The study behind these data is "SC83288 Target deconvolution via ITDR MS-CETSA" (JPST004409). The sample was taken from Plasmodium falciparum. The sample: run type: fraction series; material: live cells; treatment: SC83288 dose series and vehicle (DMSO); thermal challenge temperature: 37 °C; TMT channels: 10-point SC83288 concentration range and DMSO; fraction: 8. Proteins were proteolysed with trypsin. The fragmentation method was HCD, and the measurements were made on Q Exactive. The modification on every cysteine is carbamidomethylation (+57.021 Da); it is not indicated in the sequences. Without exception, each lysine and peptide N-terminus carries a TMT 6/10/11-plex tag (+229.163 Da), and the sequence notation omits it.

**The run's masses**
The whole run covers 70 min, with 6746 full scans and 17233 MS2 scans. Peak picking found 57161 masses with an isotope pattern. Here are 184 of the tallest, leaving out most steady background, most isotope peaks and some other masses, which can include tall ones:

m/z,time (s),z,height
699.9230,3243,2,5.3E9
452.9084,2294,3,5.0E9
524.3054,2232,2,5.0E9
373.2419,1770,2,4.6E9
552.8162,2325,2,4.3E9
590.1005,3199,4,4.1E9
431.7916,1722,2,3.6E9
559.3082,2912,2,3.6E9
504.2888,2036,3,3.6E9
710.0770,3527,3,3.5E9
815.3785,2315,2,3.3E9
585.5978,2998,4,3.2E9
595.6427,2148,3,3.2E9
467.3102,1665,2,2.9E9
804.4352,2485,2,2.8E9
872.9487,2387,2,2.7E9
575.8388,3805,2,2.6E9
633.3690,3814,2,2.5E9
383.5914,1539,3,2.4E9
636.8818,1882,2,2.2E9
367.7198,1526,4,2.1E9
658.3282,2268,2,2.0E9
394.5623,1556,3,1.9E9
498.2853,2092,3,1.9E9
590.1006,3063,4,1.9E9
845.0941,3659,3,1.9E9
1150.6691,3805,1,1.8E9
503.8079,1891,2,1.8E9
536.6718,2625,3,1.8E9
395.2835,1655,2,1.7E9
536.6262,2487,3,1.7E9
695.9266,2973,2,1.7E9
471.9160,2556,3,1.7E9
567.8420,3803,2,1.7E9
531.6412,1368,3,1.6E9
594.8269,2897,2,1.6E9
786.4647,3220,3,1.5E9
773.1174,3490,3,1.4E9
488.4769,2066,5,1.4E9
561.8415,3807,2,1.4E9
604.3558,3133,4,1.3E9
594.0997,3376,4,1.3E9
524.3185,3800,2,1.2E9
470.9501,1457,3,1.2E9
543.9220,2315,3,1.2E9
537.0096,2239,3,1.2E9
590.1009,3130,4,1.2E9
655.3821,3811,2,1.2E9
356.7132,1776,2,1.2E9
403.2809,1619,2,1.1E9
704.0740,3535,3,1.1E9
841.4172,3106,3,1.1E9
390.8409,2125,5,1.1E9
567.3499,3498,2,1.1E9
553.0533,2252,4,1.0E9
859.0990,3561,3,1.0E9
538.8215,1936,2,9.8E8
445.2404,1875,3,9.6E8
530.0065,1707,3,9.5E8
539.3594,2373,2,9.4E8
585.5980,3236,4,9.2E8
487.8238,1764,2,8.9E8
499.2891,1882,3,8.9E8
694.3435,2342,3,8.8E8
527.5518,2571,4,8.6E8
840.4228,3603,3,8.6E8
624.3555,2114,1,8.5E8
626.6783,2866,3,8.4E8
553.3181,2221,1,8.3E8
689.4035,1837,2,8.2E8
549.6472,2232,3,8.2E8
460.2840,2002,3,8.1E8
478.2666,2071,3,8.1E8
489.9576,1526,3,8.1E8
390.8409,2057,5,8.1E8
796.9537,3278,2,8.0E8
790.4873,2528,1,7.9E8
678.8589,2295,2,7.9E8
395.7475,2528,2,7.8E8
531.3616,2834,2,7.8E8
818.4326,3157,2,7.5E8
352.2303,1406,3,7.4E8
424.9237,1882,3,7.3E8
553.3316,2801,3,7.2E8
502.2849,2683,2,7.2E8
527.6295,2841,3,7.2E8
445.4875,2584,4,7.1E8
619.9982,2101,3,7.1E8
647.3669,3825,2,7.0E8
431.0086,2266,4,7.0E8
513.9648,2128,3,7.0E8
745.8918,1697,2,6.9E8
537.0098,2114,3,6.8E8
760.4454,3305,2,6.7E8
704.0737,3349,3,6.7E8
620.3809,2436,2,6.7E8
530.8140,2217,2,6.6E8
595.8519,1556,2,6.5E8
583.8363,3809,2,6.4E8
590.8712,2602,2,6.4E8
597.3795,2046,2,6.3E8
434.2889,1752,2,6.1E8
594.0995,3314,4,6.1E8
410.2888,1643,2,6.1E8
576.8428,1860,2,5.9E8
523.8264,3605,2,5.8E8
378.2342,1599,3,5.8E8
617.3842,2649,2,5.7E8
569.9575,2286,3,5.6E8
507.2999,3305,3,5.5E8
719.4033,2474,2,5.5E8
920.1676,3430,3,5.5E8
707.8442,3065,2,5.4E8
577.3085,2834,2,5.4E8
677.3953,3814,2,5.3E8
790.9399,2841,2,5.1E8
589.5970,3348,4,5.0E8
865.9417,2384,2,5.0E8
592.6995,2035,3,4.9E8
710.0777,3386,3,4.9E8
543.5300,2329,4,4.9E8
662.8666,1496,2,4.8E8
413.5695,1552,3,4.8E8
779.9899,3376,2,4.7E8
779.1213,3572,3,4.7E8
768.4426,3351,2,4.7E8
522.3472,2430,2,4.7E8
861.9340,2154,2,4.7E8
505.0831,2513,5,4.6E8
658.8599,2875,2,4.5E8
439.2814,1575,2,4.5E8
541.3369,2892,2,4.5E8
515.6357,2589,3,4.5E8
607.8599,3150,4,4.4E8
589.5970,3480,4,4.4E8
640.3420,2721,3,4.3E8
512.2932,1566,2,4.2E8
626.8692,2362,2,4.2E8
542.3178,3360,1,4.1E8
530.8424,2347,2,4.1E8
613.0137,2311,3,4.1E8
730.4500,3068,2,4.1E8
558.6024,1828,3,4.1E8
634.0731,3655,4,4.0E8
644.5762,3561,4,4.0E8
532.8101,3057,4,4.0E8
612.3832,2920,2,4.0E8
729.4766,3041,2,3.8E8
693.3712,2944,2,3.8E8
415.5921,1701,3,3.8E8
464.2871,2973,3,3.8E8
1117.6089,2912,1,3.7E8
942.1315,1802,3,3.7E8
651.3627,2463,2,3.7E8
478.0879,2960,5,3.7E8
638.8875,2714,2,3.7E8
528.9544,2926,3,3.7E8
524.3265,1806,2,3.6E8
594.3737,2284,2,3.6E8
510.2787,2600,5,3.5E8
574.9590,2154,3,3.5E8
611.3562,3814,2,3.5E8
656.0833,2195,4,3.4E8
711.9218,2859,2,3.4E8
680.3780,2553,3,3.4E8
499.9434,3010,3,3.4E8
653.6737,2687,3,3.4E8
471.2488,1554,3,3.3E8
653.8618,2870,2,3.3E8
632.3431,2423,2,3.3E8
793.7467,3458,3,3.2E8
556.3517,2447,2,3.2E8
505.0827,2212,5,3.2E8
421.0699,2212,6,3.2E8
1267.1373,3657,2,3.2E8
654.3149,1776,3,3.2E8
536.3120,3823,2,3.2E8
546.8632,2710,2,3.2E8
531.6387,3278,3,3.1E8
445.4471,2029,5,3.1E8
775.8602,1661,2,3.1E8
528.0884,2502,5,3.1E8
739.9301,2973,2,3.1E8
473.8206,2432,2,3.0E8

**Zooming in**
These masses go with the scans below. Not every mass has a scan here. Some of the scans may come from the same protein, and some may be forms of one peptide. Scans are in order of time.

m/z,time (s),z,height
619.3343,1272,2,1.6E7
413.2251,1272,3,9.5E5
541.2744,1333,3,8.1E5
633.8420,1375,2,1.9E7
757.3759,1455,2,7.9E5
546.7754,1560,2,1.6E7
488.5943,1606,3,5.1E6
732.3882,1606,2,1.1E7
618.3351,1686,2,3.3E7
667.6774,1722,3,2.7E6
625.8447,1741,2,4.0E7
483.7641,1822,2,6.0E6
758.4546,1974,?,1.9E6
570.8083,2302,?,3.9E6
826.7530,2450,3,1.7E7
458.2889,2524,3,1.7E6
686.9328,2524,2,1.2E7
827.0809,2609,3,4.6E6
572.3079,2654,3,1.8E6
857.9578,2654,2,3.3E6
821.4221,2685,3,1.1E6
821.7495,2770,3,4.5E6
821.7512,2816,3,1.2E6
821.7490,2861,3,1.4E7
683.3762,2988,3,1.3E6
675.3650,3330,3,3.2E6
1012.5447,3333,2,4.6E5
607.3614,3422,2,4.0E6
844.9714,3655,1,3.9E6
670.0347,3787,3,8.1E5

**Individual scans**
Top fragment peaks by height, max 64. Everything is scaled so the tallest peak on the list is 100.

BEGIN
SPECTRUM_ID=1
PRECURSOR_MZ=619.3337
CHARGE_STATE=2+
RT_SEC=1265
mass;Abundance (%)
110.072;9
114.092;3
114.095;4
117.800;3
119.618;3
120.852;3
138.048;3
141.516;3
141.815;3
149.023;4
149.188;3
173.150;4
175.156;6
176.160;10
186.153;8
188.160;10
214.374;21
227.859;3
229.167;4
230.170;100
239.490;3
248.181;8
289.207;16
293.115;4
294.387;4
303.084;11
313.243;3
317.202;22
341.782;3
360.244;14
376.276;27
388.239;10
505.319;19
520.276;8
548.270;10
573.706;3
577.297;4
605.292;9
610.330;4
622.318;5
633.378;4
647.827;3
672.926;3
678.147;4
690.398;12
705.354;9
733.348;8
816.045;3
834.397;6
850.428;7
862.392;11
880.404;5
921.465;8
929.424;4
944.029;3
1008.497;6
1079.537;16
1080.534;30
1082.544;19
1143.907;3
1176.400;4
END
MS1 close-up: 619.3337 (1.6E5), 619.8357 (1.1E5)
ID: SACGQEK - near certain, 99%
Source protein: Eukaryotic translation initiation factor 5A (eIF-5A, Q8MX76)
Annotated peaks:
intact tag 230.170
a1 289.207
b1 317.202
a2 360.244
y1 376.276
b2 388.239
y2 505.319
a3 520.276
b3 548.270
a4 577.297
b4 605.292
precursor-H2O 2+ 610.330
y3 633.378
y4 690.398
a5 705.354
b5 733.348
a6 834.397
y5 850.428
b6 862.392
y6 921.465

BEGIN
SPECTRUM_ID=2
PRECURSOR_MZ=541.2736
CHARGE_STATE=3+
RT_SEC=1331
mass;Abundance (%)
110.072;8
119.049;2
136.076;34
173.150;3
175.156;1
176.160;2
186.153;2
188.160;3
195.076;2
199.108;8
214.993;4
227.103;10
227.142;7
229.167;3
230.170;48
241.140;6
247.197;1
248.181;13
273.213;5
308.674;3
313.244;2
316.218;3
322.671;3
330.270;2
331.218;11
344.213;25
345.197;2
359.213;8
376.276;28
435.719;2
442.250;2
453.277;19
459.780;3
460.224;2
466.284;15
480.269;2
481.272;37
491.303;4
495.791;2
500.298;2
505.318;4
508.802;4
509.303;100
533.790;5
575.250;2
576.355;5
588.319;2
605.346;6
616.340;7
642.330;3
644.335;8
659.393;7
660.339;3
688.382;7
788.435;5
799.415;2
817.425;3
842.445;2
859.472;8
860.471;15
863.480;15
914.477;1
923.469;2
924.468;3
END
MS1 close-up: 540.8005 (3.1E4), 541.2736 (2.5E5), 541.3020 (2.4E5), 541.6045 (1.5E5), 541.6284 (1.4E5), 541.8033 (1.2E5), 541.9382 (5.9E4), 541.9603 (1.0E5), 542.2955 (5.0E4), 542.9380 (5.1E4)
ID: NHYPEM(+15.99)NDK - very likely, 85%
Source protein: Plasmodium RESA N-terminal domain-containing protein (PF3D7_1476300, Q8IK74)
Annotated peaks:
imm H 110.072
imm Y 136.076
intact tag 230.170
b2 2+ 241.140
a1 316.218
b3 2+ 322.671
b1 344.213
y1 376.276
b5 2+ 435.719
a2 453.277
b2 481.272
y2 491.303
y3-NH3 588.319
y3 605.346
a3 616.340
b3 644.335
y4-CH4SO 688.382
y5-CH4SO 817.425
y6-CH4SO 914.477

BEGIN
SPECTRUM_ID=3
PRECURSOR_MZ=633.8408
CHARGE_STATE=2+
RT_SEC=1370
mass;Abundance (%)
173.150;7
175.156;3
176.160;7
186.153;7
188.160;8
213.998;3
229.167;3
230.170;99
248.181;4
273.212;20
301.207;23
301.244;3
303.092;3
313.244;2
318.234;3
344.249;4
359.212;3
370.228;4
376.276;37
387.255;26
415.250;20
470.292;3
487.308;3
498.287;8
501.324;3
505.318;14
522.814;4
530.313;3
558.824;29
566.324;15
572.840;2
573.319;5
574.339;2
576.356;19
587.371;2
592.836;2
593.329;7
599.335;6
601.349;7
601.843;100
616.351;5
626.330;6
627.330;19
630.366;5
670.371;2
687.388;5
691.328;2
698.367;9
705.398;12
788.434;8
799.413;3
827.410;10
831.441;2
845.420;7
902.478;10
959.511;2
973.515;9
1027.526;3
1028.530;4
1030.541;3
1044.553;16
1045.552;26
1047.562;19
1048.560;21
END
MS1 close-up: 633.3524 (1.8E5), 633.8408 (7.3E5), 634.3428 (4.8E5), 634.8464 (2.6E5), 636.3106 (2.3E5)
ID: ANM(+15.99)EAEK - near certain, 99%
Source protein: Uncharacterized protein (PF3D7_0721800, Q8IBN3)
Annotated peaks:
intact tag 230.170
a1 273.212
b1 301.207
y1 376.276
a2 387.255
b2 415.250
y2-H2O 487.308
b3-CH4SO 498.287
y2 505.318
y3 576.356
precursor-CH4SO 2+ 601.843
b4-CH4SO 627.330
y4-H2O 687.388
b4 691.328
b5-CH4SO 698.367
y4 705.398
y5-CH4SO 788.434
b6-CH4SO 827.410
y6-CH4SO 902.478

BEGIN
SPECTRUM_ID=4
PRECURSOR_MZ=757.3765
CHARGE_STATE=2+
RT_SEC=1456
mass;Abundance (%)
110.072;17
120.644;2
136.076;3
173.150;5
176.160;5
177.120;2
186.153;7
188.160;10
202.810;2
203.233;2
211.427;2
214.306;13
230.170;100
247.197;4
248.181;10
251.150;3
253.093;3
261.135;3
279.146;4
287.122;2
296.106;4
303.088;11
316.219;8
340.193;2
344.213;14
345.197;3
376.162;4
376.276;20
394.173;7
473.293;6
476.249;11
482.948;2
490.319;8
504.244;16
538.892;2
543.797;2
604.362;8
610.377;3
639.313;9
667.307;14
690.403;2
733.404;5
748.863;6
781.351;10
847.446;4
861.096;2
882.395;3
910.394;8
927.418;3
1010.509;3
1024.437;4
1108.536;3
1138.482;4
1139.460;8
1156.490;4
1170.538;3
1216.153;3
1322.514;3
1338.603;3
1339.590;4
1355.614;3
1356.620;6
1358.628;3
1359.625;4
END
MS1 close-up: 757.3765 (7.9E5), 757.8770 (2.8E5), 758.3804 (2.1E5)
ID: NCYNENNK - near certain, 99%
Source protein: CHCH domain-containing protein (PF3D7_0706200, A0A143ZVJ1)
Annotated peaks:
imm Y 136.076
intact tag 230.170
a1 316.219
b1 344.213
y1 376.276
y2-NH3 473.293
a2 476.249
y2 490.319
b2 504.244
y3 604.362
a3 639.313
b3 667.307
y4 733.404
precursor-NH3 2+ 748.863
b4 781.351
y5 847.446
a5 882.395
b5 910.394
y6 1010.509
b6 1024.437
b7 1138.482
y7 1170.538

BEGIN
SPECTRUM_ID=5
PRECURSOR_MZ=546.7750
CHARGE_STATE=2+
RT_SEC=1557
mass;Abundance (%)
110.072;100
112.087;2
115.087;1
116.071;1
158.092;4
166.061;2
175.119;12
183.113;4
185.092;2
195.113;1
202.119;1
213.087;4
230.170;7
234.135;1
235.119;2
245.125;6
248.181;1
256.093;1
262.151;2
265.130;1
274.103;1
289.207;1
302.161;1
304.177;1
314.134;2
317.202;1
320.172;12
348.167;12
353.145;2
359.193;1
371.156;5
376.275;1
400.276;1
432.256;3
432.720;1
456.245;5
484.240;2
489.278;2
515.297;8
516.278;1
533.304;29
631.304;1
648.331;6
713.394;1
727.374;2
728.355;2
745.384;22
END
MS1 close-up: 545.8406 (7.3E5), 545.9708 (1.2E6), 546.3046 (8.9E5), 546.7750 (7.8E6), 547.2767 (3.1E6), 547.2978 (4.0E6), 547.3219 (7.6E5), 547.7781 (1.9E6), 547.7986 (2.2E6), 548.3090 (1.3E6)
ID: not identified

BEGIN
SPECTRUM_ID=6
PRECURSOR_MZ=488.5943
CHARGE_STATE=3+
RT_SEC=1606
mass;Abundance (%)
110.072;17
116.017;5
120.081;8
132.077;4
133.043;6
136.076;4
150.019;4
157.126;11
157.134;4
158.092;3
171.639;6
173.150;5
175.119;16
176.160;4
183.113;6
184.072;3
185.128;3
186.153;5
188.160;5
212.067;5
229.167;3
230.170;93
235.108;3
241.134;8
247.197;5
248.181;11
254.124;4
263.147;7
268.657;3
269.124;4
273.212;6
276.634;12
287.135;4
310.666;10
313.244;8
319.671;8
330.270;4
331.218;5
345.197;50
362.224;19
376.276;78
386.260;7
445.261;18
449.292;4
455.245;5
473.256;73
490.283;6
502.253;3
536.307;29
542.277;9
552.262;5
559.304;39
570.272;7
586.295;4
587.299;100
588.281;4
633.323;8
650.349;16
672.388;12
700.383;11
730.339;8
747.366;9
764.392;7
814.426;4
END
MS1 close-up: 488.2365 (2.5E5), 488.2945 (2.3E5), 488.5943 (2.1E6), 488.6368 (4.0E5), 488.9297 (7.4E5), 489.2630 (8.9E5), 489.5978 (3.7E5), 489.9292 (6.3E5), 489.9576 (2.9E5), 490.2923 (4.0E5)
ID: DQNLNNCK - near certain, 98%
Source protein: N-alpha-acetyltransferase 15, NatA auxiliary subunit, putative (PF3D7_1244100, Q8I4Y9)
Annotated peaks:
imm C(cam) 133.043
intact tag 230.170
y2 2+ 268.657
b1 345.197
y1 376.276
a2 445.261
b2-H2O 455.245
b2 473.256
y2 536.307
a3 559.304
b3-NH3 570.272
b3 587.299
y3-NH3 633.323
y3 650.349
a4 672.388
b4 700.383
y4-NH3 747.366
y4 764.392
b5 814.426

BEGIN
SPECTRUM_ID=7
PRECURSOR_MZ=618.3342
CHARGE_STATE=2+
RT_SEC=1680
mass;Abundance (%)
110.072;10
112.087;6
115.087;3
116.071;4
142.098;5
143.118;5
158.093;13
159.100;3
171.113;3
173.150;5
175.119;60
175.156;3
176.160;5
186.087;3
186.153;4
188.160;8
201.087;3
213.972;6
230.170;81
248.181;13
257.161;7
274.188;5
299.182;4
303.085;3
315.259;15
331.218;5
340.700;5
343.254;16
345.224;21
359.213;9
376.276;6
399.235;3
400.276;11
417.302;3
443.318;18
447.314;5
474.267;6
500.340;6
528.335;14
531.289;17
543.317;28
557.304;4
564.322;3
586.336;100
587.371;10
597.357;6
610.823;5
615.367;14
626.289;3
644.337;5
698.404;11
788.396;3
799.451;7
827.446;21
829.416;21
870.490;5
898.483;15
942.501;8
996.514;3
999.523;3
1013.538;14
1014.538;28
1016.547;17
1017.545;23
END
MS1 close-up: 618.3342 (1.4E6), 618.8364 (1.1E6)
ID: LGQSM(+15.99)EAVR - near certain, 99%
Source protein: Small ubiquitin-related modifier (PF3D7_0505800, Q8I444)
Annotated peaks:
imm R-NH3 112.087
y1-NH3 158.093
y1 175.119
intact tag 230.170
y2-NH3 257.161
y2 274.188
a1 315.259
b1 343.254
y3 345.224
b2 400.276
y4 474.267
a3 500.340
b3 528.335
y5-CH4SO 557.304
precursor-CH4SO 2+ 586.336
a4 587.371
b4-H2O 597.357
b4 615.367
y6-CH4SO 644.337
b5-CH4SO 698.404
b6-CH4SO 827.446
y8-CH4SO 829.416
b7-CH4SO 898.483

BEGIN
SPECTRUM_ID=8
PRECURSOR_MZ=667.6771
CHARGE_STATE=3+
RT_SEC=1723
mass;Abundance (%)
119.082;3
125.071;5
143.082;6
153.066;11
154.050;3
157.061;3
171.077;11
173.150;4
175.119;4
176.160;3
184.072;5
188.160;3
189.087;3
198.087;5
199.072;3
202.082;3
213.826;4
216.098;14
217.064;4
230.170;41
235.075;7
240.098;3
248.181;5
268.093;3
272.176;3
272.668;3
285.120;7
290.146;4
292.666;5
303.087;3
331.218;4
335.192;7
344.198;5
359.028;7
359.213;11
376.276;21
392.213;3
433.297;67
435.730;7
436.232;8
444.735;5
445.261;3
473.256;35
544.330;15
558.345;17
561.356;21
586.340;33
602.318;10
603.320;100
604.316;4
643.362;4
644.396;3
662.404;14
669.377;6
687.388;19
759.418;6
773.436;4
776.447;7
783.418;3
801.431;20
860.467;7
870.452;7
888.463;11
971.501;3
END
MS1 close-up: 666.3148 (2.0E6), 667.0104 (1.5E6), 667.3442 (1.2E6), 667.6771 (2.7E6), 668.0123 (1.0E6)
ID: ENITNSM(+15.99)STNTQGK as its M+2 isotope - near certain, 98%
Source protein: N-alpha-acetyltransferase 15, NatA auxiliary subunit, putative (PF3D7_1244100, Q8I4Y9)
Annotated peaks:
ST-H2O internal 171.077
NS-H2O internal 184.072
ST internal 189.087
TN-H2O internal 198.087
NS internal 202.082
TN internal 216.098
SM(+15.99)-H2O internal 217.064
intact tag 230.170
SM(+15.99) internal 235.075
y3-NH3 2+ 272.668
a1 331.218
b1 359.213
y1 376.276
y2 433.297
a2 445.261
b2 473.256
y3-NH3 544.330
a3 558.345
y3 561.356
b3 586.340
y4-H2O 644.396
y4 662.404
b4-H2O 669.377
b4 687.388
y5-NH3 759.418
a5 773.436
y5 776.447
b5-H2O 783.418
b5 801.431
y6-NH3 860.467
b6-H2O 870.452
b6 888.463
b7-CH4SO 971.501

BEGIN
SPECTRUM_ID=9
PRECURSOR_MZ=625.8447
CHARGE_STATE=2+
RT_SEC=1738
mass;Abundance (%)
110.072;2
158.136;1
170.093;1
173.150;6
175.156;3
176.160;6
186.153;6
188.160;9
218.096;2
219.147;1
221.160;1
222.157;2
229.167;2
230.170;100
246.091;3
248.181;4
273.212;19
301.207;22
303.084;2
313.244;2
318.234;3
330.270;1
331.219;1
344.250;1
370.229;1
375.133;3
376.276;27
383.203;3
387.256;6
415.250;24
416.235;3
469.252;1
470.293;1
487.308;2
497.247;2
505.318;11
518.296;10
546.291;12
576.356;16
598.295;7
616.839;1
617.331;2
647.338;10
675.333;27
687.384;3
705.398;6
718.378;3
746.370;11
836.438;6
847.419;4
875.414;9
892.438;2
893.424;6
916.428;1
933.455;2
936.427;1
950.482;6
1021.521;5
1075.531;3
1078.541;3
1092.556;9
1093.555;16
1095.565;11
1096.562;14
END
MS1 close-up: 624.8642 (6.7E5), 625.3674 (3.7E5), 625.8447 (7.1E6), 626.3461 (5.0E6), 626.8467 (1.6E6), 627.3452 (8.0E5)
Relative to scan 3, the neutral mass is about 15.99 Da lighter. The peaks in common include that scan's b1, b2, y1, y2, y3 and y4. Moved by the same mass: scan 3's b4 to 675.333.
ID: ANMEAEK - near certain, 99%
Source protein: Uncharacterized protein (PF3D7_0721800, Q8IBN3)
Annotated peaks:
NM-CO internal 218.096
intact tag 230.170
NM internal 246.091
a1 273.212
b1 301.207
NME internal 375.133
y1 376.276
a2 387.256
b2 415.250
y2-H2O 487.308
y2 505.318
a3 518.296
b3 546.291
y3 576.356
precursor-H2O 2+ 616.839
precursor-NH3 2+ 617.331
a4 647.338
b4 675.333
y4-H2O 687.384
y4 705.398
a5 718.378
b5 746.370
y5 836.438
a6 847.419
b6 875.414
y6-NH3 933.455
y6 950.482

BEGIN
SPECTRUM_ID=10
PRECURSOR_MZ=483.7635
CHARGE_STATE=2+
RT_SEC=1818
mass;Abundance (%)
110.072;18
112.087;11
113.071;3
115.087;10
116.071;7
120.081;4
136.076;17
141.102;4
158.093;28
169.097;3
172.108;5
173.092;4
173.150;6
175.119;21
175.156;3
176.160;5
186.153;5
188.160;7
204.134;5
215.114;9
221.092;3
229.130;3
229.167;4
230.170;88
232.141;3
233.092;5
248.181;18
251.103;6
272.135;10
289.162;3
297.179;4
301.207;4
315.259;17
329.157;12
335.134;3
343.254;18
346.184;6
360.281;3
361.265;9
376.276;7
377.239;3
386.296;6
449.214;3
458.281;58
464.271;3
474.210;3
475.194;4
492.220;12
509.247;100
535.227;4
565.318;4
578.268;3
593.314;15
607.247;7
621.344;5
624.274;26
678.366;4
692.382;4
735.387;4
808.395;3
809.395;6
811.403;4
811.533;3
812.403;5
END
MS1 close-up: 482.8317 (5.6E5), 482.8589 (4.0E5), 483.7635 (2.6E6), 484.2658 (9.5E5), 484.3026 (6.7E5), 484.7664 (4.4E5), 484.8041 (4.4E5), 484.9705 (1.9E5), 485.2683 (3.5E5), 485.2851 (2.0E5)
ID: LDYGGGR - likely, 70%
Annotated peaks:
imm R-NH3 112.087
imm Y 136.076
y1-NH3 158.093
y1 175.119
y2-NH3 215.114
YG internal 221.092
intact tag 230.170
y2 232.141
y3-NH3 272.135
y3 289.162
a1 315.259
y4-NH3 329.157
YGGG internal 335.134
b1 343.254
y4 346.184
b2 458.281
y5-NH3 492.220
y5 509.247
y6-NH3 607.247
b3 621.344
y6 624.274
b4 678.366
b5 735.387

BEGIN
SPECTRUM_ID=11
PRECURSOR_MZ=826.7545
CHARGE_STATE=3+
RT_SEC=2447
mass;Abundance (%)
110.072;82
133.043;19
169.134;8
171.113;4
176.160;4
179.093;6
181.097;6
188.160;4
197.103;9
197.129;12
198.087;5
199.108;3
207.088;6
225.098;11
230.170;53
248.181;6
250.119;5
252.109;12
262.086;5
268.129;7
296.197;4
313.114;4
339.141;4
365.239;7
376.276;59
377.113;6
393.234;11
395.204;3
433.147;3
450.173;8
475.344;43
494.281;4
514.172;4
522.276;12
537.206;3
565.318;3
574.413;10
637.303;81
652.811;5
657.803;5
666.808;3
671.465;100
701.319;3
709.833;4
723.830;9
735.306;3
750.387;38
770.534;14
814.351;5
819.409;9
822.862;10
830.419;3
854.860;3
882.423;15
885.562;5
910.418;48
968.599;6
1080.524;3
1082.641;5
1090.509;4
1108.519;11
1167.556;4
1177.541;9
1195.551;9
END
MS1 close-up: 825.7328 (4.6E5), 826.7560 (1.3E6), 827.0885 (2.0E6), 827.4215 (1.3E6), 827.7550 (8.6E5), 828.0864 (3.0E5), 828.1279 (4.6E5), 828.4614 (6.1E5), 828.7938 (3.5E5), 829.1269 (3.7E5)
ID: YEDICPTSHNM(+15.99)DVPVVK - near certain, 99%
Source protein: Eukaryotic translation initiation factor 5A (eIF-5A, Q8MX76)
Annotated peaks:
imm H 110.072
imm C(cam) 133.043
VP-CO internal 169.134
PT-CO internal 171.113
PT-H2O internal 181.097
SH-CO internal 197.103
VP internal 197.129
PT internal 199.108
SH-H2O internal 207.088
SH internal 225.098
intact tag 230.170
HN internal 252.109
NM(+15.99) internal 262.086
VPV internal 296.197
SHN internal 339.141
a1 365.239
y1 376.276
NM(+15.99)D internal 377.113
b1 393.234
y2 475.344
a2 494.281
HNM(+15.99)D internal 514.172
b2 522.276
y3 574.413
b3 637.303
b9-H2O 2+ 657.803
b9 2+ 666.808
y4 671.465
b10 2+ 723.830
b4 750.387
y5 770.534
b12 2+ 854.860
a5 882.423
y6 885.562
b5 910.418
y7-CH4SO 968.599
a7 1080.524
y8-CH4SO 1082.641
b7-H2O 1090.509
b7 1108.519
a8 1167.556
b8-H2O 1177.541
b8 1195.551

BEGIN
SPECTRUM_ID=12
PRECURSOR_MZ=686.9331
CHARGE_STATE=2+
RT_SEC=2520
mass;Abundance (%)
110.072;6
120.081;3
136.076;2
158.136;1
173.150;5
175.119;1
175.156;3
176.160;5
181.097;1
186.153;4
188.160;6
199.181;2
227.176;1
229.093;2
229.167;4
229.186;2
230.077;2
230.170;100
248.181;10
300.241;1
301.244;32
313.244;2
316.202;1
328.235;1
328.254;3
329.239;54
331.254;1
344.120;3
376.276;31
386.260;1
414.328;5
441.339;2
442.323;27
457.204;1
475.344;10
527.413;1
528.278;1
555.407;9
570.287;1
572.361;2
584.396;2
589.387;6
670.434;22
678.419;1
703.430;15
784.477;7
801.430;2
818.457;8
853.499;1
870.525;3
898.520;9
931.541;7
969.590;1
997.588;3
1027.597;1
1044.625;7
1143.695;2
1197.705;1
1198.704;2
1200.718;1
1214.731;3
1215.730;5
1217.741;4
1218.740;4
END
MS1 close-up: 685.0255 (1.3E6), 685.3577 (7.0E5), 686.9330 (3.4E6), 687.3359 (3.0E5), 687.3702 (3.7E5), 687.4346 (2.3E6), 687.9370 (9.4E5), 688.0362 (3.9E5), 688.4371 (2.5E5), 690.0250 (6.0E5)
ID: VILDNNVK - near certain, 99%
Source protein: N-alpha-acetyltransferase 15, NatA auxiliary subunit, putative (PF3D7_1244100, Q8I4Y9)
Annotated peaks:
IL-CO internal 199.181
IL internal 227.176
NN internal 229.093
DN internal 230.077
intact tag 230.170
a1 301.244
b1 329.239
DNN internal 344.120
y1 376.276
a2 414.328
b2 442.323
LDNN internal 457.204
y2 475.344
a3 527.413
b3 555.407
y3-NH3 572.361
y3 589.387
b4 670.434
precursor-NH3 2+ 678.419
y4 703.430
b5 784.477
y5-NH3 801.430
y5 818.457
a6 870.525
b6 898.520
y6 931.541
a7 969.590
b7 997.588
y7-NH3 1027.597
y7 1044.625

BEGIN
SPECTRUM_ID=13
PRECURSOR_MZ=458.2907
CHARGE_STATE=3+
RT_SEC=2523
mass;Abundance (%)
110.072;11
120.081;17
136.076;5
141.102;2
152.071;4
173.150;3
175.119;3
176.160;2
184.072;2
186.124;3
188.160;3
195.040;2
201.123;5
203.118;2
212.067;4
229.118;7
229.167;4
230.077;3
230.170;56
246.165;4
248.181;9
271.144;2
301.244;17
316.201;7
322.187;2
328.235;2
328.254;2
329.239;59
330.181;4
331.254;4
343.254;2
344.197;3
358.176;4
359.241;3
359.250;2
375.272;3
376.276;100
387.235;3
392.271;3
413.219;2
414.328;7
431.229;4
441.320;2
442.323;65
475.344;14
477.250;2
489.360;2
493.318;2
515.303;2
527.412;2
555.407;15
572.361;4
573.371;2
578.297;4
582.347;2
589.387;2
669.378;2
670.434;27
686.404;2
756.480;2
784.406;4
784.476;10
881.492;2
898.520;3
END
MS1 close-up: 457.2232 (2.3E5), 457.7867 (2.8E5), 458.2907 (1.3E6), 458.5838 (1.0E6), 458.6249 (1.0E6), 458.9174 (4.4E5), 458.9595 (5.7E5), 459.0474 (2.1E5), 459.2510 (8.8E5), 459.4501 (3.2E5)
The same neutral mass as scan 12, in a different charge state and at about the same time. Shared peaks include scan 12's b2, b3, b4, b5, b6, y1, y2 and y3.
ID: VILDNNVK - near certain, 99%
Source protein: N-alpha-acetyltransferase 15, NatA auxiliary subunit, putative (PF3D7_1244100, Q8I4Y9)
Annotated peaks:
LD-CO internal 201.123
LD internal 229.118
DN internal 230.077
intact tag 230.170
a1 301.244
b1 329.239
y1-NH3 359.250
y1 376.276
a2 414.328
b2 442.323
y2 475.344
a3 527.412
b3 555.407
y3-NH3 572.361
y3 589.387
b4 670.434
y4-NH3 686.404
a5 756.480
b5 784.476
b6-NH3 881.492
b6 898.520

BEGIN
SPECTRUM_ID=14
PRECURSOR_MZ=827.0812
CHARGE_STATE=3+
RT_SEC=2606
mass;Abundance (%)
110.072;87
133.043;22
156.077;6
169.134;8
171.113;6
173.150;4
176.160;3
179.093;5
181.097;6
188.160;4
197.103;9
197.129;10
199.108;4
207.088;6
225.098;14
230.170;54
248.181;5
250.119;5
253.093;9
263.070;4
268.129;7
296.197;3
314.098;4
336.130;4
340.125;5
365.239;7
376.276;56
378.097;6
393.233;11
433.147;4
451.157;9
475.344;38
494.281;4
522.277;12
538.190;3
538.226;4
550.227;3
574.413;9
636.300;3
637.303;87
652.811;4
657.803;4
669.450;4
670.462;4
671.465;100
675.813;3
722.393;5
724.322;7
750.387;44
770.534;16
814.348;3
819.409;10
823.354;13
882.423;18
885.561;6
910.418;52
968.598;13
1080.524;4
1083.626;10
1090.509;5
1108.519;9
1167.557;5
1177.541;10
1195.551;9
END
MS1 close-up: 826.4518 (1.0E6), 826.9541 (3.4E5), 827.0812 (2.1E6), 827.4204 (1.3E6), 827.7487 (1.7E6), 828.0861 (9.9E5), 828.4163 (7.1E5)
Relative to scan 11, this peptide measures about 0.98 Da heavier. Recurring here: that scan's b7, b8, y1, y2, y3, y4, y5 and y6. Shifted by that mass, divided by the ion's charge: scan 11's b10 2+ to 724.322.
ID: YEDICPTSHN(+0.98)M(+15.99)DVPVVK - very likely, 90%
Source protein: Eukaryotic translation initiation factor 5A (eIF-5A, Q8MX76)
Annotated peaks:
imm H 110.072
imm C(cam) 133.043
VP-CO internal 169.134
PT-CO internal 171.113
PT-H2O internal 181.097
SH-CO internal 197.103
VP internal 197.129
PT internal 199.108
SH-H2O internal 207.088
SH internal 225.098
intact tag 230.170
HN(+0.98) internal 253.093
N(+0.98)M(+15.99) internal 263.070
VPV internal 296.197
SHN(+0.98) internal 340.125
a1 365.239
y1 376.276
N(+0.98)M(+15.99)D internal 378.097
b1 393.233
y2 475.344
a2 494.281
b2 522.277
PTSHN(+0.98) internal 538.226
y3 574.413
b3 637.303
b9-H2O 2+ 657.803
y4 671.465
a4 722.393
b10 2+ 724.322
b4 750.387
y5 770.534
a5 882.423
y6 885.561
b5 910.418
y7-CH4SO 968.598
a7 1080.524
y8-CH4SO 1083.626
b7-H2O 1090.509
b7 1108.519
a8 1167.557
b8-H2O 1177.541
b8 1195.551

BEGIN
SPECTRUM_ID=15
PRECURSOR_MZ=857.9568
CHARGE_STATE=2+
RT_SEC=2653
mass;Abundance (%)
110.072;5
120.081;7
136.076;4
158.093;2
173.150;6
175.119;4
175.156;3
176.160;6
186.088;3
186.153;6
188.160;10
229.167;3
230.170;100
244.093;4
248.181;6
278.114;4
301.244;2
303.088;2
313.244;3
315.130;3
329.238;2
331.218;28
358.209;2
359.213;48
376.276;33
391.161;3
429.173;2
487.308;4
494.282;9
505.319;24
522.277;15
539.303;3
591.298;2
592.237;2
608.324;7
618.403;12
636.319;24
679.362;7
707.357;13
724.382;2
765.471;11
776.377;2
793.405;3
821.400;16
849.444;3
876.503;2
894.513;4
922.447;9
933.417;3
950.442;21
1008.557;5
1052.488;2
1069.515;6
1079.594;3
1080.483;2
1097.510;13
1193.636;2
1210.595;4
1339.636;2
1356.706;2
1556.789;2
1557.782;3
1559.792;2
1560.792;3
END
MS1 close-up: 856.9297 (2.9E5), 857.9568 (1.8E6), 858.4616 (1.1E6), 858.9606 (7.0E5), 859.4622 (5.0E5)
ID: EYNANEFIEK - near certain, 99%
Source protein: Plasmodium RESA N-terminal domain-containing protein (PF3D7_1476300, Q8IK74)
Annotated peaks:
imm F 120.081
imm Y 136.076
NA-CO internal 158.093
NA internal 186.088
intact tag 230.170
NE internal 244.093
YN internal 278.114
ANE internal 315.130
a1 331.218
b1 359.213
y1 376.276
NEF internal 391.161
NANE internal 429.173
y2-H2O 487.308
a2 494.282
y2 505.319
b2 522.277
a3 608.324
y3 618.403
b3 636.319
a4 679.362
b4 707.357
y4 765.471
a5 793.405
b5 821.400
precursor-NH3 2+ 849.444
y5-H2O 876.503
y5 894.513
a6 922.447
b6-NH3 933.417
b6 950.442
y6 1008.557
a7 1069.515
y7 1079.594
b7-NH3 1080.483
b7 1097.510
y8 1193.636
b8 1210.595
b9 1339.636
y9 1356.706

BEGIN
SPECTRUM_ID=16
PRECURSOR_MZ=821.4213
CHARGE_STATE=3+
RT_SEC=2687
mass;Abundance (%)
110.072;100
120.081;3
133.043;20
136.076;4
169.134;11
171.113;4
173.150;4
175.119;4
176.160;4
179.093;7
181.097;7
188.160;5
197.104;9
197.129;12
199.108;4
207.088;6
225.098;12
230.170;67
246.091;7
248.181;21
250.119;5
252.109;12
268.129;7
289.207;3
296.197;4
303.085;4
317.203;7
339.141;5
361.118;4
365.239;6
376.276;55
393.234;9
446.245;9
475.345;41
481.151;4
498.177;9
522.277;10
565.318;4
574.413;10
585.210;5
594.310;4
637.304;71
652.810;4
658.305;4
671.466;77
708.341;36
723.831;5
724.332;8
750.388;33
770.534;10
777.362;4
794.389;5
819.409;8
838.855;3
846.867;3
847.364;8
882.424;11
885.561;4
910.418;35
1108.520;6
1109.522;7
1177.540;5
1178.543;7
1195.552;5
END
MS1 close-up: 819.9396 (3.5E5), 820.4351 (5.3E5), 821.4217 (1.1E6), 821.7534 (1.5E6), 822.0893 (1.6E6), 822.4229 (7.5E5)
Compared with scan 11, the neutral mass is about 16.00 Da lighter. The peaks in common include scan 11's b8, b10 2+, y1, y2, y3, y4, y5 and y6. Moved by the same mass, divided by the ion's charge: that scan's b12 2+ to 846.867.
ID: YEDICPTSHNMDVPVVK - near certain, 99%
Source protein: Eukaryotic translation initiation factor 5A (eIF-5A, Q8MX76)
Annotated peaks:
imm H 110.072
imm C(cam) 133.043
imm Y 136.076
VP-CO internal 169.134
PT-CO internal 171.113
PT-H2O internal 181.097
SH-CO internal 197.104
VP internal 197.129
PT internal 199.108
SH-H2O internal 207.088
SH internal 225.098
intact tag 230.170
NM internal 246.091
HN internal 252.109
VPV internal 296.197
SHN internal 339.141
NMD internal 361.118
a1 365.239
y1 376.276
b1 393.234
y2 475.345
HNMD internal 498.177
b2 522.277
y3 574.413
b3 637.304
y4 671.466
b10 2+ 723.831
b10 2+ isotope 724.332
b4 750.388
y5 770.534
b12 2+ 846.867
a5 882.424
y6 885.561
b5 910.418
b7 1108.520
b7 isotope 1109.522
b8-H2O 1177.540
b8 1195.552

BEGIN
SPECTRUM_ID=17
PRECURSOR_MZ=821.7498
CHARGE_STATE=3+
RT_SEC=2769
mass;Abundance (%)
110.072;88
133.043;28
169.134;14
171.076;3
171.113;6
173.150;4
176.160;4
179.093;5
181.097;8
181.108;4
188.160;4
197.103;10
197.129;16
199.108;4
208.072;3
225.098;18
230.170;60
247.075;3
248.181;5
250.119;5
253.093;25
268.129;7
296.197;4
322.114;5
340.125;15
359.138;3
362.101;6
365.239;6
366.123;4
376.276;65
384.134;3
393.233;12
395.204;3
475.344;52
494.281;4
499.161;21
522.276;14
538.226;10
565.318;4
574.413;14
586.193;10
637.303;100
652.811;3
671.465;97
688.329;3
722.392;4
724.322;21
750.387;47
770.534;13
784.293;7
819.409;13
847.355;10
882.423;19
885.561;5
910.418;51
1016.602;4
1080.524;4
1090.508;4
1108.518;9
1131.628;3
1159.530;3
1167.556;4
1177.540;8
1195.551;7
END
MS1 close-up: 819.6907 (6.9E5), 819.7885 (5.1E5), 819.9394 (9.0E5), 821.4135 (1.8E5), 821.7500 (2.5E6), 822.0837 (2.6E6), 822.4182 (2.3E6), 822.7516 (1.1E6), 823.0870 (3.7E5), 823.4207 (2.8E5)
Compared with scan 16, this peptide measures about 0.99 Da heavier. Shared peaks include scan 16's b7, b8, y1, y2, y3, y4, y5 and y6. Moved by the same mass, divided by the ion's charge: that scan's b10 2+ to 724.322, b12 2+ to 847.355.
ID: YEDICPTSHN(+0.98)MDVPVVK - near certain, 99%
Source protein: Eukaryotic translation initiation factor 5A (eIF-5A, Q8MX76)
Annotated peaks:
imm H 110.072
imm C(cam) 133.043
VP-CO internal 169.134
PT-CO internal 171.113
PT-H2O internal 181.097
SH-CO internal 197.103
VP internal 197.129
PT internal 199.108
SH internal 225.098
intact tag 230.170
N(+0.98)M internal 247.075
HN(+0.98) internal 253.093
VPV internal 296.197
SHN(+0.98)-H2O internal 322.114
SHN(+0.98) internal 340.125
CPT internal 359.138
N(+0.98)MD internal 362.101
a1 365.239
y1 376.276
HN(+0.98)M internal 384.134
b1 393.233
y2 475.344
a2 494.281
HN(+0.98)MD internal 499.161
b2 522.276
PTSHN(+0.98) internal 538.226
y3 574.413
b3 637.303
y4 671.465
a4 722.392
b10 2+ 724.322
b4 750.387
y5 770.534
b12 2+ 847.355
a5 882.423
y6 885.561
b5 910.418
y7 1016.602
a7 1080.524
b7-H2O 1090.508
b7 1108.518
y8 1131.628
a8 1167.556
b8-H2O 1177.540
b8 1195.551

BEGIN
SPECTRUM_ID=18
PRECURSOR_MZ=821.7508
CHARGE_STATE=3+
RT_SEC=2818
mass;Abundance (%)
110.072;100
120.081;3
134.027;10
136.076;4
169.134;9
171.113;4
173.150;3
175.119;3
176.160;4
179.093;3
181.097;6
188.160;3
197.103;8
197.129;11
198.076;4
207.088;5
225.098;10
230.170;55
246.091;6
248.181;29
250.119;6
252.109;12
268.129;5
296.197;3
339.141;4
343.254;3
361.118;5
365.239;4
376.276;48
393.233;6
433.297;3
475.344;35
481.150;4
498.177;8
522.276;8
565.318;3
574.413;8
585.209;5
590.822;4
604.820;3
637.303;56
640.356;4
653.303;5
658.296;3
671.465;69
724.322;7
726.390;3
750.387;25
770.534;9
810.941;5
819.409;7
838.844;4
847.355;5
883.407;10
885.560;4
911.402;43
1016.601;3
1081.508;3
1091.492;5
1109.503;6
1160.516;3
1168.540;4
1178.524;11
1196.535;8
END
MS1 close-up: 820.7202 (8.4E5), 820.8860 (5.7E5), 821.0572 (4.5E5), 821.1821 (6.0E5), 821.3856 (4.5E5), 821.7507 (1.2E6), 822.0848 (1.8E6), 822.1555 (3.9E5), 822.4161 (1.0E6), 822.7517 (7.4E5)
Same precursor as scan 17. Recurring here: scan 17's b12 2+, y1, y2, y3, y4, y5, y6 and y7.
ID: YEDICPTSHN(+0.98)MDVPVVK - very likely, 90%
Source protein: Eukaryotic translation initiation factor 5A (eIF-5A, Q8MX76)
Annotated peaks:
imm H 110.072
imm Y 136.076
VP-CO internal 169.134
SH-CO internal 197.103
VP internal 197.129
SH-H2O internal 207.088
SH internal 225.098
intact tag 230.170
VPV internal 296.197
a1 365.239
y1 376.276
b1 393.233
y2 475.344
b2 522.276
y3 574.413
b3 637.303
y4 671.465
b10 2+ 724.322
b4 750.387
y5 770.534
b12-NH3 2+ 838.844
b12 2+ 847.355
y6 885.560
y7 1016.601

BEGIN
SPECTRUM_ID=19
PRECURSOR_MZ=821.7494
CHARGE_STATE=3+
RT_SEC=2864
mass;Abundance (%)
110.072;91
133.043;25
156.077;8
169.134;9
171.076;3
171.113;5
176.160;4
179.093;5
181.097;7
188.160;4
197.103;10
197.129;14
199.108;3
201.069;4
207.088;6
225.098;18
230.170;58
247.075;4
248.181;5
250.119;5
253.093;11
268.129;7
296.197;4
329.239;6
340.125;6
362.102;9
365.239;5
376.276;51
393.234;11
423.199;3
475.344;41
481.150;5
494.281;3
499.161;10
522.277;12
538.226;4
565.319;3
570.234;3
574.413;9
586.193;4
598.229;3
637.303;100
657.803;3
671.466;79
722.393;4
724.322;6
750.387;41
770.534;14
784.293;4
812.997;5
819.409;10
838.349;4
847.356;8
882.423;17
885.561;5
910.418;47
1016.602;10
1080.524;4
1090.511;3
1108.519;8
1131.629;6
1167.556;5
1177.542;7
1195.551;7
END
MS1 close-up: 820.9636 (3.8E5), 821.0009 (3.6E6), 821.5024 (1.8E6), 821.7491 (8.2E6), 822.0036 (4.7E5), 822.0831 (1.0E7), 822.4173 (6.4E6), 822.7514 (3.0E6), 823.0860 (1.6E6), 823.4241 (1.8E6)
Same precursor as scan 17, but 2 min later. Shared peaks include scan 17's y1, y2, y3, y4, y5, y6, y7 and y8.
ID: YEDICPTSHN(+0.98)MDVPVVK - near certain, 99%
Source protein: Eukaryotic translation initiation factor 5A (eIF-5A, Q8MX76)
Annotated peaks:
imm H 110.072
imm C(cam) 133.043
VP-CO internal 169.134
PT-CO internal 171.113
PT-H2O internal 181.097
SH-CO internal 197.103
VP internal 197.129
PT internal 199.108
SH-H2O internal 207.088
SH internal 225.098
intact tag 230.170
N(+0.98)M internal 247.075
HN(+0.98) internal 253.093
VPV internal 296.197
SHN(+0.98) internal 340.125
N(+0.98)MD internal 362.102
a1 365.239
y1 376.276
b1 393.234
PTSH internal 423.199
y2 475.344
a2 494.281
HN(+0.98)MD internal 499.161
b2 522.277
PTSHN(+0.98) internal 538.226
y3 574.413
b3 637.303
b9-H2O 2+ 657.803
y4 671.466
a4 722.393
b10 2+ 724.322
b4 750.387
y5 770.534
b12-H2O 2+ 838.349
b12 2+ 847.356
a5 882.423
y6 885.561
b5 910.418
y7 1016.602
a7 1080.524
b7-H2O 1090.511
b7 1108.519
y8 1131.629
a8 1167.556
b8-H2O 1177.542
b8 1195.551

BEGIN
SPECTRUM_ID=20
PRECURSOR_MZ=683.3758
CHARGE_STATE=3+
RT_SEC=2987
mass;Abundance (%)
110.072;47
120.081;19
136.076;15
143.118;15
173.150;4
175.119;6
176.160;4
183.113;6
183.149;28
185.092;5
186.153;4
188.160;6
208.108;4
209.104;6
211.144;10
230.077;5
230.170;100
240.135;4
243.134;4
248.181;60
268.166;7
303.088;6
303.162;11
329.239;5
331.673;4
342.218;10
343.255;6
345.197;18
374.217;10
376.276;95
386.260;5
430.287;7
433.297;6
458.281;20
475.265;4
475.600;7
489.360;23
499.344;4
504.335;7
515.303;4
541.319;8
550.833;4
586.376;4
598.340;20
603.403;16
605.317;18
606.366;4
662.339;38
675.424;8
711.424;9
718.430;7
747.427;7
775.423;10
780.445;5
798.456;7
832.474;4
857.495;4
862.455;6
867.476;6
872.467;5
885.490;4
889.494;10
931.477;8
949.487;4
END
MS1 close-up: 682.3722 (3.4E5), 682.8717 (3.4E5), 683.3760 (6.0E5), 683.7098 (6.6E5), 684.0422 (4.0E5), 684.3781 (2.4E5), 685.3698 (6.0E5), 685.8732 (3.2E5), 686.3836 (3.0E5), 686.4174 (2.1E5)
ID: DLM(+15.99)GISSPLGNN(+0.98)NIK - near certain, 98%
Source protein: N-alpha-acetyltransferase 15, NatA auxiliary subunit, putative (PF3D7_1244100, Q8I4Y9)
Annotated peaks:
intact tag 230.170
PLG internal 268.166
b1 345.197
y1 376.276
a2 430.287
b2 458.281
y2 489.360
b3-CH4SO 541.319
y3-NH3 586.376
b4-CH4SO 598.340
y3 603.403
b3 605.317
b4 662.339
b5-CH4SO 711.424
y4 718.430
a5 747.427
b5 775.423
b6-CH4SO 798.456
y5 832.474
b6 862.455
y6-NH3 872.467
b7-CH4SO 885.490
y6 889.494
b7-H2O 931.477
b7 949.487

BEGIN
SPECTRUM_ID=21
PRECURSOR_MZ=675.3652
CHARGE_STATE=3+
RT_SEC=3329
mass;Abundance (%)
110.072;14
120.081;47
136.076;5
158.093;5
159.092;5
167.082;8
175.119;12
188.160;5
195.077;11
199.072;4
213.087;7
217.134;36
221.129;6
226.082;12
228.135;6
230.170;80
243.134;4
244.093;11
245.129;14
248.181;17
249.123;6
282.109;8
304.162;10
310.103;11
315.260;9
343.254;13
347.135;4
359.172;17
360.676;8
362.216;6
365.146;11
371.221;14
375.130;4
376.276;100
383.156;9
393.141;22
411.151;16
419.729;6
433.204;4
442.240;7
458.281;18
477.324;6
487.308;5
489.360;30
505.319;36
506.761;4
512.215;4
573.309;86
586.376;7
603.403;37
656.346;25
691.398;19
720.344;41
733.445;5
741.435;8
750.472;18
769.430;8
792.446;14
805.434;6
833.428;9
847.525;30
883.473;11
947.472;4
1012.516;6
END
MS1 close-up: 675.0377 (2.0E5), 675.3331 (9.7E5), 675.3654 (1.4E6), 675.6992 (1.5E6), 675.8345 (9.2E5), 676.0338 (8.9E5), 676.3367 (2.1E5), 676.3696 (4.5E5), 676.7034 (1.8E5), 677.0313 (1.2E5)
ID: IDDM(+15.99)LNETPFNLK - near certain, 99%
Source protein: N-alpha-acetyltransferase 15, NatA auxiliary subunit, putative (PF3D7_1244100, Q8I4Y9)
Annotated peaks:
imm F 120.081
PF-CO internal 217.134
NE-H2O internal 226.082
LN internal 228.135
intact tag 230.170
NE internal 244.093
PF internal 245.129
a1 315.260
b1 343.254
PFN internal 359.172
y1 376.276
b2 458.281
y2 489.360
b3 573.309
y3-NH3 586.376
y3 603.403
b4-CH4SO 656.346
b4 720.344
y4-NH3 733.445
y4 750.472
b5-CH4SO 769.430
a5 805.434
b5 833.428
y5 847.525
b6-CH4SO 883.473
b6 947.472
b7-CH4SO 1012.516

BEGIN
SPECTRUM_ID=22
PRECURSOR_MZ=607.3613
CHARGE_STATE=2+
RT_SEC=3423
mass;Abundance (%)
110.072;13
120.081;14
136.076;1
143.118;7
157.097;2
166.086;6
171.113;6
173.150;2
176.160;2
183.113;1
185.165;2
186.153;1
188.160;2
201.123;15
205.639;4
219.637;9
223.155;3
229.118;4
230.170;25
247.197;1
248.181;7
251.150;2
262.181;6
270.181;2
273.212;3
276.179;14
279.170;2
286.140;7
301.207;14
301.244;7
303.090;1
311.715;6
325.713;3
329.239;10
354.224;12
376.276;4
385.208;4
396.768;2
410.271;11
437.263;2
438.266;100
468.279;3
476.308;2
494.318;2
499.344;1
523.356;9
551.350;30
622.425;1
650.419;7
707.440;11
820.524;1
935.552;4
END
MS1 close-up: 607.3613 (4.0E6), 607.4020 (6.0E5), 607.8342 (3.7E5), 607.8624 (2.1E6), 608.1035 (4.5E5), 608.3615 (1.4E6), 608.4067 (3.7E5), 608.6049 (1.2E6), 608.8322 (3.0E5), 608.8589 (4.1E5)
ID: AHIVGIDIF - near certain, 99%
Source protein: Eukaryotic translation initiation factor 5A (eIF-5A, Q8MX76)
Annotated peaks:
imm H 110.072
imm F 120.081
GI-CO internal 143.118
VG internal 157.097
y1 166.086
GI internal 171.113
ID-CO internal 201.123
HI-CO internal 223.155
ID internal 229.118
intact tag 230.170
HI internal 251.150
IVG internal 270.181
a1 273.212
y2 279.170
GID internal 286.140
b1 301.207
b4 2+ 325.713
b5 2+ 354.224
VGID internal 385.208
a2 410.271
b2 438.266
b7 2+ 468.279
a3 523.356
b3 551.350
a4 622.425
b4 650.419
b5 707.440
b6 820.524
b7 935.552

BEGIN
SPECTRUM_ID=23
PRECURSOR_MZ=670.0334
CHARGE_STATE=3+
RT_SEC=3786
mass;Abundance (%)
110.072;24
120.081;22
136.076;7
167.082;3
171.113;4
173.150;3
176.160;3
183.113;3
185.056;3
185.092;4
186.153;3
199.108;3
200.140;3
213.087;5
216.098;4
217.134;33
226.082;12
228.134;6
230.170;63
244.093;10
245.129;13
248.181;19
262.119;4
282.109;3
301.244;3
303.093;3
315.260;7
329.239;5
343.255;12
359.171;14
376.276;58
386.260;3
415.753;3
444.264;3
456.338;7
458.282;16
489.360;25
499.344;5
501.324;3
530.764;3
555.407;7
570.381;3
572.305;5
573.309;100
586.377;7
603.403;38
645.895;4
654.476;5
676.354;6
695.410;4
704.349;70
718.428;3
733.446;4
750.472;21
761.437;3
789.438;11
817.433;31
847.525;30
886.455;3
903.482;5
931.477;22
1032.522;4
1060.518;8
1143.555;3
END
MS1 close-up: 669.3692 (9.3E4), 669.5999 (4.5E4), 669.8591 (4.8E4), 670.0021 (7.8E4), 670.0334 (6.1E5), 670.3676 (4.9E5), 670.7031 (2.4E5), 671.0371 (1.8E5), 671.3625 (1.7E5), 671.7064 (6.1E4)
Relative to scan 21, the neutral mass is about 16.00 Da lighter. The peaks in common include scan 21's b1, b2, b3, y1, y2, y3, y4 and y5. Moved by the same mass: that scan's b4 to 704.349, b5 to 817.433, b6 to 931.477.
ID: IDDMLNETPFNLK - near certain, 99%
Source protein: N-alpha-acetyltransferase 15, NatA auxiliary subunit, putative (PF3D7_1244100, Q8I4Y9)
Annotated peaks:
imm F 120.081
TP-CO internal 171.113
TP internal 199.108
LN-CO internal 200.140
NE-CO internal 216.098
PF-CO internal 217.134
NE-H2O internal 226.082
LN internal 228.134
intact tag 230.170
NE internal 244.093
PF internal 245.129
FN internal 262.119
a1 315.260
b1 343.255
PFN internal 359.171
y1 376.276
y5-NH3 2+ 415.753
b2 458.282
y2 489.360
b3 573.309
y3-NH3 586.377
y3 603.403
a4 676.354
b4 704.349
y4-NH3 733.446
y4 750.472
a5 789.438
b5 817.433
y5 847.525
a6 903.482
b6 931.477
a7 1032.522
b7 1060.518
b8-H2O 1143.555

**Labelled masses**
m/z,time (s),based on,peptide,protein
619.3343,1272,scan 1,SACGQEK,eIF-5A
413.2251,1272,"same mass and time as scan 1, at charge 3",SACGQEK,eIF-5A
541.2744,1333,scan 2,NHYPEM(+15.99)NDK,Plasmodium RESA N-terminal domain-containing protein (Q8IK74)
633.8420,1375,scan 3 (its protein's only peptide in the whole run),ANM(+15.99)EAEK,Uncharacterized protein (Q8IBN3) (rests on one peptide)
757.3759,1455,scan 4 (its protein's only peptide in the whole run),NCYNENNK,CHCH domain-containing protein (A0A143ZVJ1) (rests on one peptide)
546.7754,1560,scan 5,unknown,-
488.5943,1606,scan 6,DQNLNNCK,"N-alpha-acetyltransferase 15, NatA auxiliary subunit, putative (Q8I4Y9)"
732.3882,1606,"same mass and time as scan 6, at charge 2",DQNLNNCK,"N-alpha-acetyltransferase 15, NatA auxiliary subunit, putative (Q8I4Y9)"
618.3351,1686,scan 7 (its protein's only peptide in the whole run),LGQSM(+15.99)EAVR,Small ubiquitin-related modifier (Q8I444) (rests on one peptide)
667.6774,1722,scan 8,ENITNSM(+15.99)STNTQGK as its M+2 isotope,"N-alpha-acetyltransferase 15, NatA auxiliary subunit, putative (Q8I4Y9)"
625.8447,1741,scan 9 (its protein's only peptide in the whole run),ANMEAEK,Uncharacterized protein (Q8IBN3) (rests on one peptide)
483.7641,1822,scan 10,LDYGGGR (uncertain),-
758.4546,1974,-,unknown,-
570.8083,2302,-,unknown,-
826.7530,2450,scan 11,YEDICPTSHNM(+15.99)DVPVVK,eIF-5A
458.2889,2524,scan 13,VILDNNVK,"N-alpha-acetyltransferase 15, NatA auxiliary subunit, putative (Q8I4Y9)"
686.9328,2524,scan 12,VILDNNVK,"N-alpha-acetyltransferase 15, NatA auxiliary subunit, putative (Q8I4Y9)"
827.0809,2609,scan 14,YEDICPTSHN(+0.98)M(+15.99)DVPVVK,eIF-5A
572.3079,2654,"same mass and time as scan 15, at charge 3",EYNANEFIEK,Plasmodium RESA N-terminal domain-containing protein (Q8IK74)
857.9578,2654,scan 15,EYNANEFIEK,Plasmodium RESA N-terminal domain-containing protein (Q8IK74)
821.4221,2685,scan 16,YEDICPTSHNMDVPVVK,eIF-5A
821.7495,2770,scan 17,YEDICPTSHN(+0.98)MDVPVVK,eIF-5A
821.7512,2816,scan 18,YEDICPTSHN(+0.98)MDVPVVK,eIF-5A
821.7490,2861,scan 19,YEDICPTSHN(+0.98)MDVPVVK,eIF-5A
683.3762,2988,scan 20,DLM(+15.99)GISSPLGNN(+0.98)NIK,"N-alpha-acetyltransferase 15, NatA auxiliary subunit, putative (Q8I4Y9)"
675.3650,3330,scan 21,IDDM(+15.99)LNETPFNLK,"N-alpha-acetyltransferase 15, NatA auxiliary subunit, putative (Q8I4Y9)"
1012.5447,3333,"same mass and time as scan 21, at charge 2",IDDM(+15.99)LNETPFNLK,"N-alpha-acetyltransferase 15, NatA auxiliary subunit, putative (Q8I4Y9)"
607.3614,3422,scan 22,AHIVGIDIF,eIF-5A
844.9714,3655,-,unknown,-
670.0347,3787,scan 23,IDDMLNETPFNLK,"N-alpha-acetyltransferase 15, NatA auxiliary subunit, putative (Q8I4Y9)"

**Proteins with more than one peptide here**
- Scans 1, 11, 14, 16, 17, 18, 19 and 22: 3 peptides of Eukaryotic translation initiation factor 5A (eIF-5A, Q8MX76). These scans cover residues 56-64, 69-85 and 146-152 of its 161 residues.
- Scans 2 and 15: 2 peptides of Plasmodium RESA N-terminal domain-containing protein (PF3D7_1476300, Q8IK74). These scans cover residues 316-324 and 425-434 of its 572 residues.
- Scans 6, 8, 12, 13, 20, 21 and 23: 5 peptides of N-alpha-acetyltransferase 15, NatA auxiliary subunit, putative (PF3D7_1244100, Q8I4Y9). These scans cover residues 288-309, 330-337, 707-721 and 950-962 of its 1296 residues.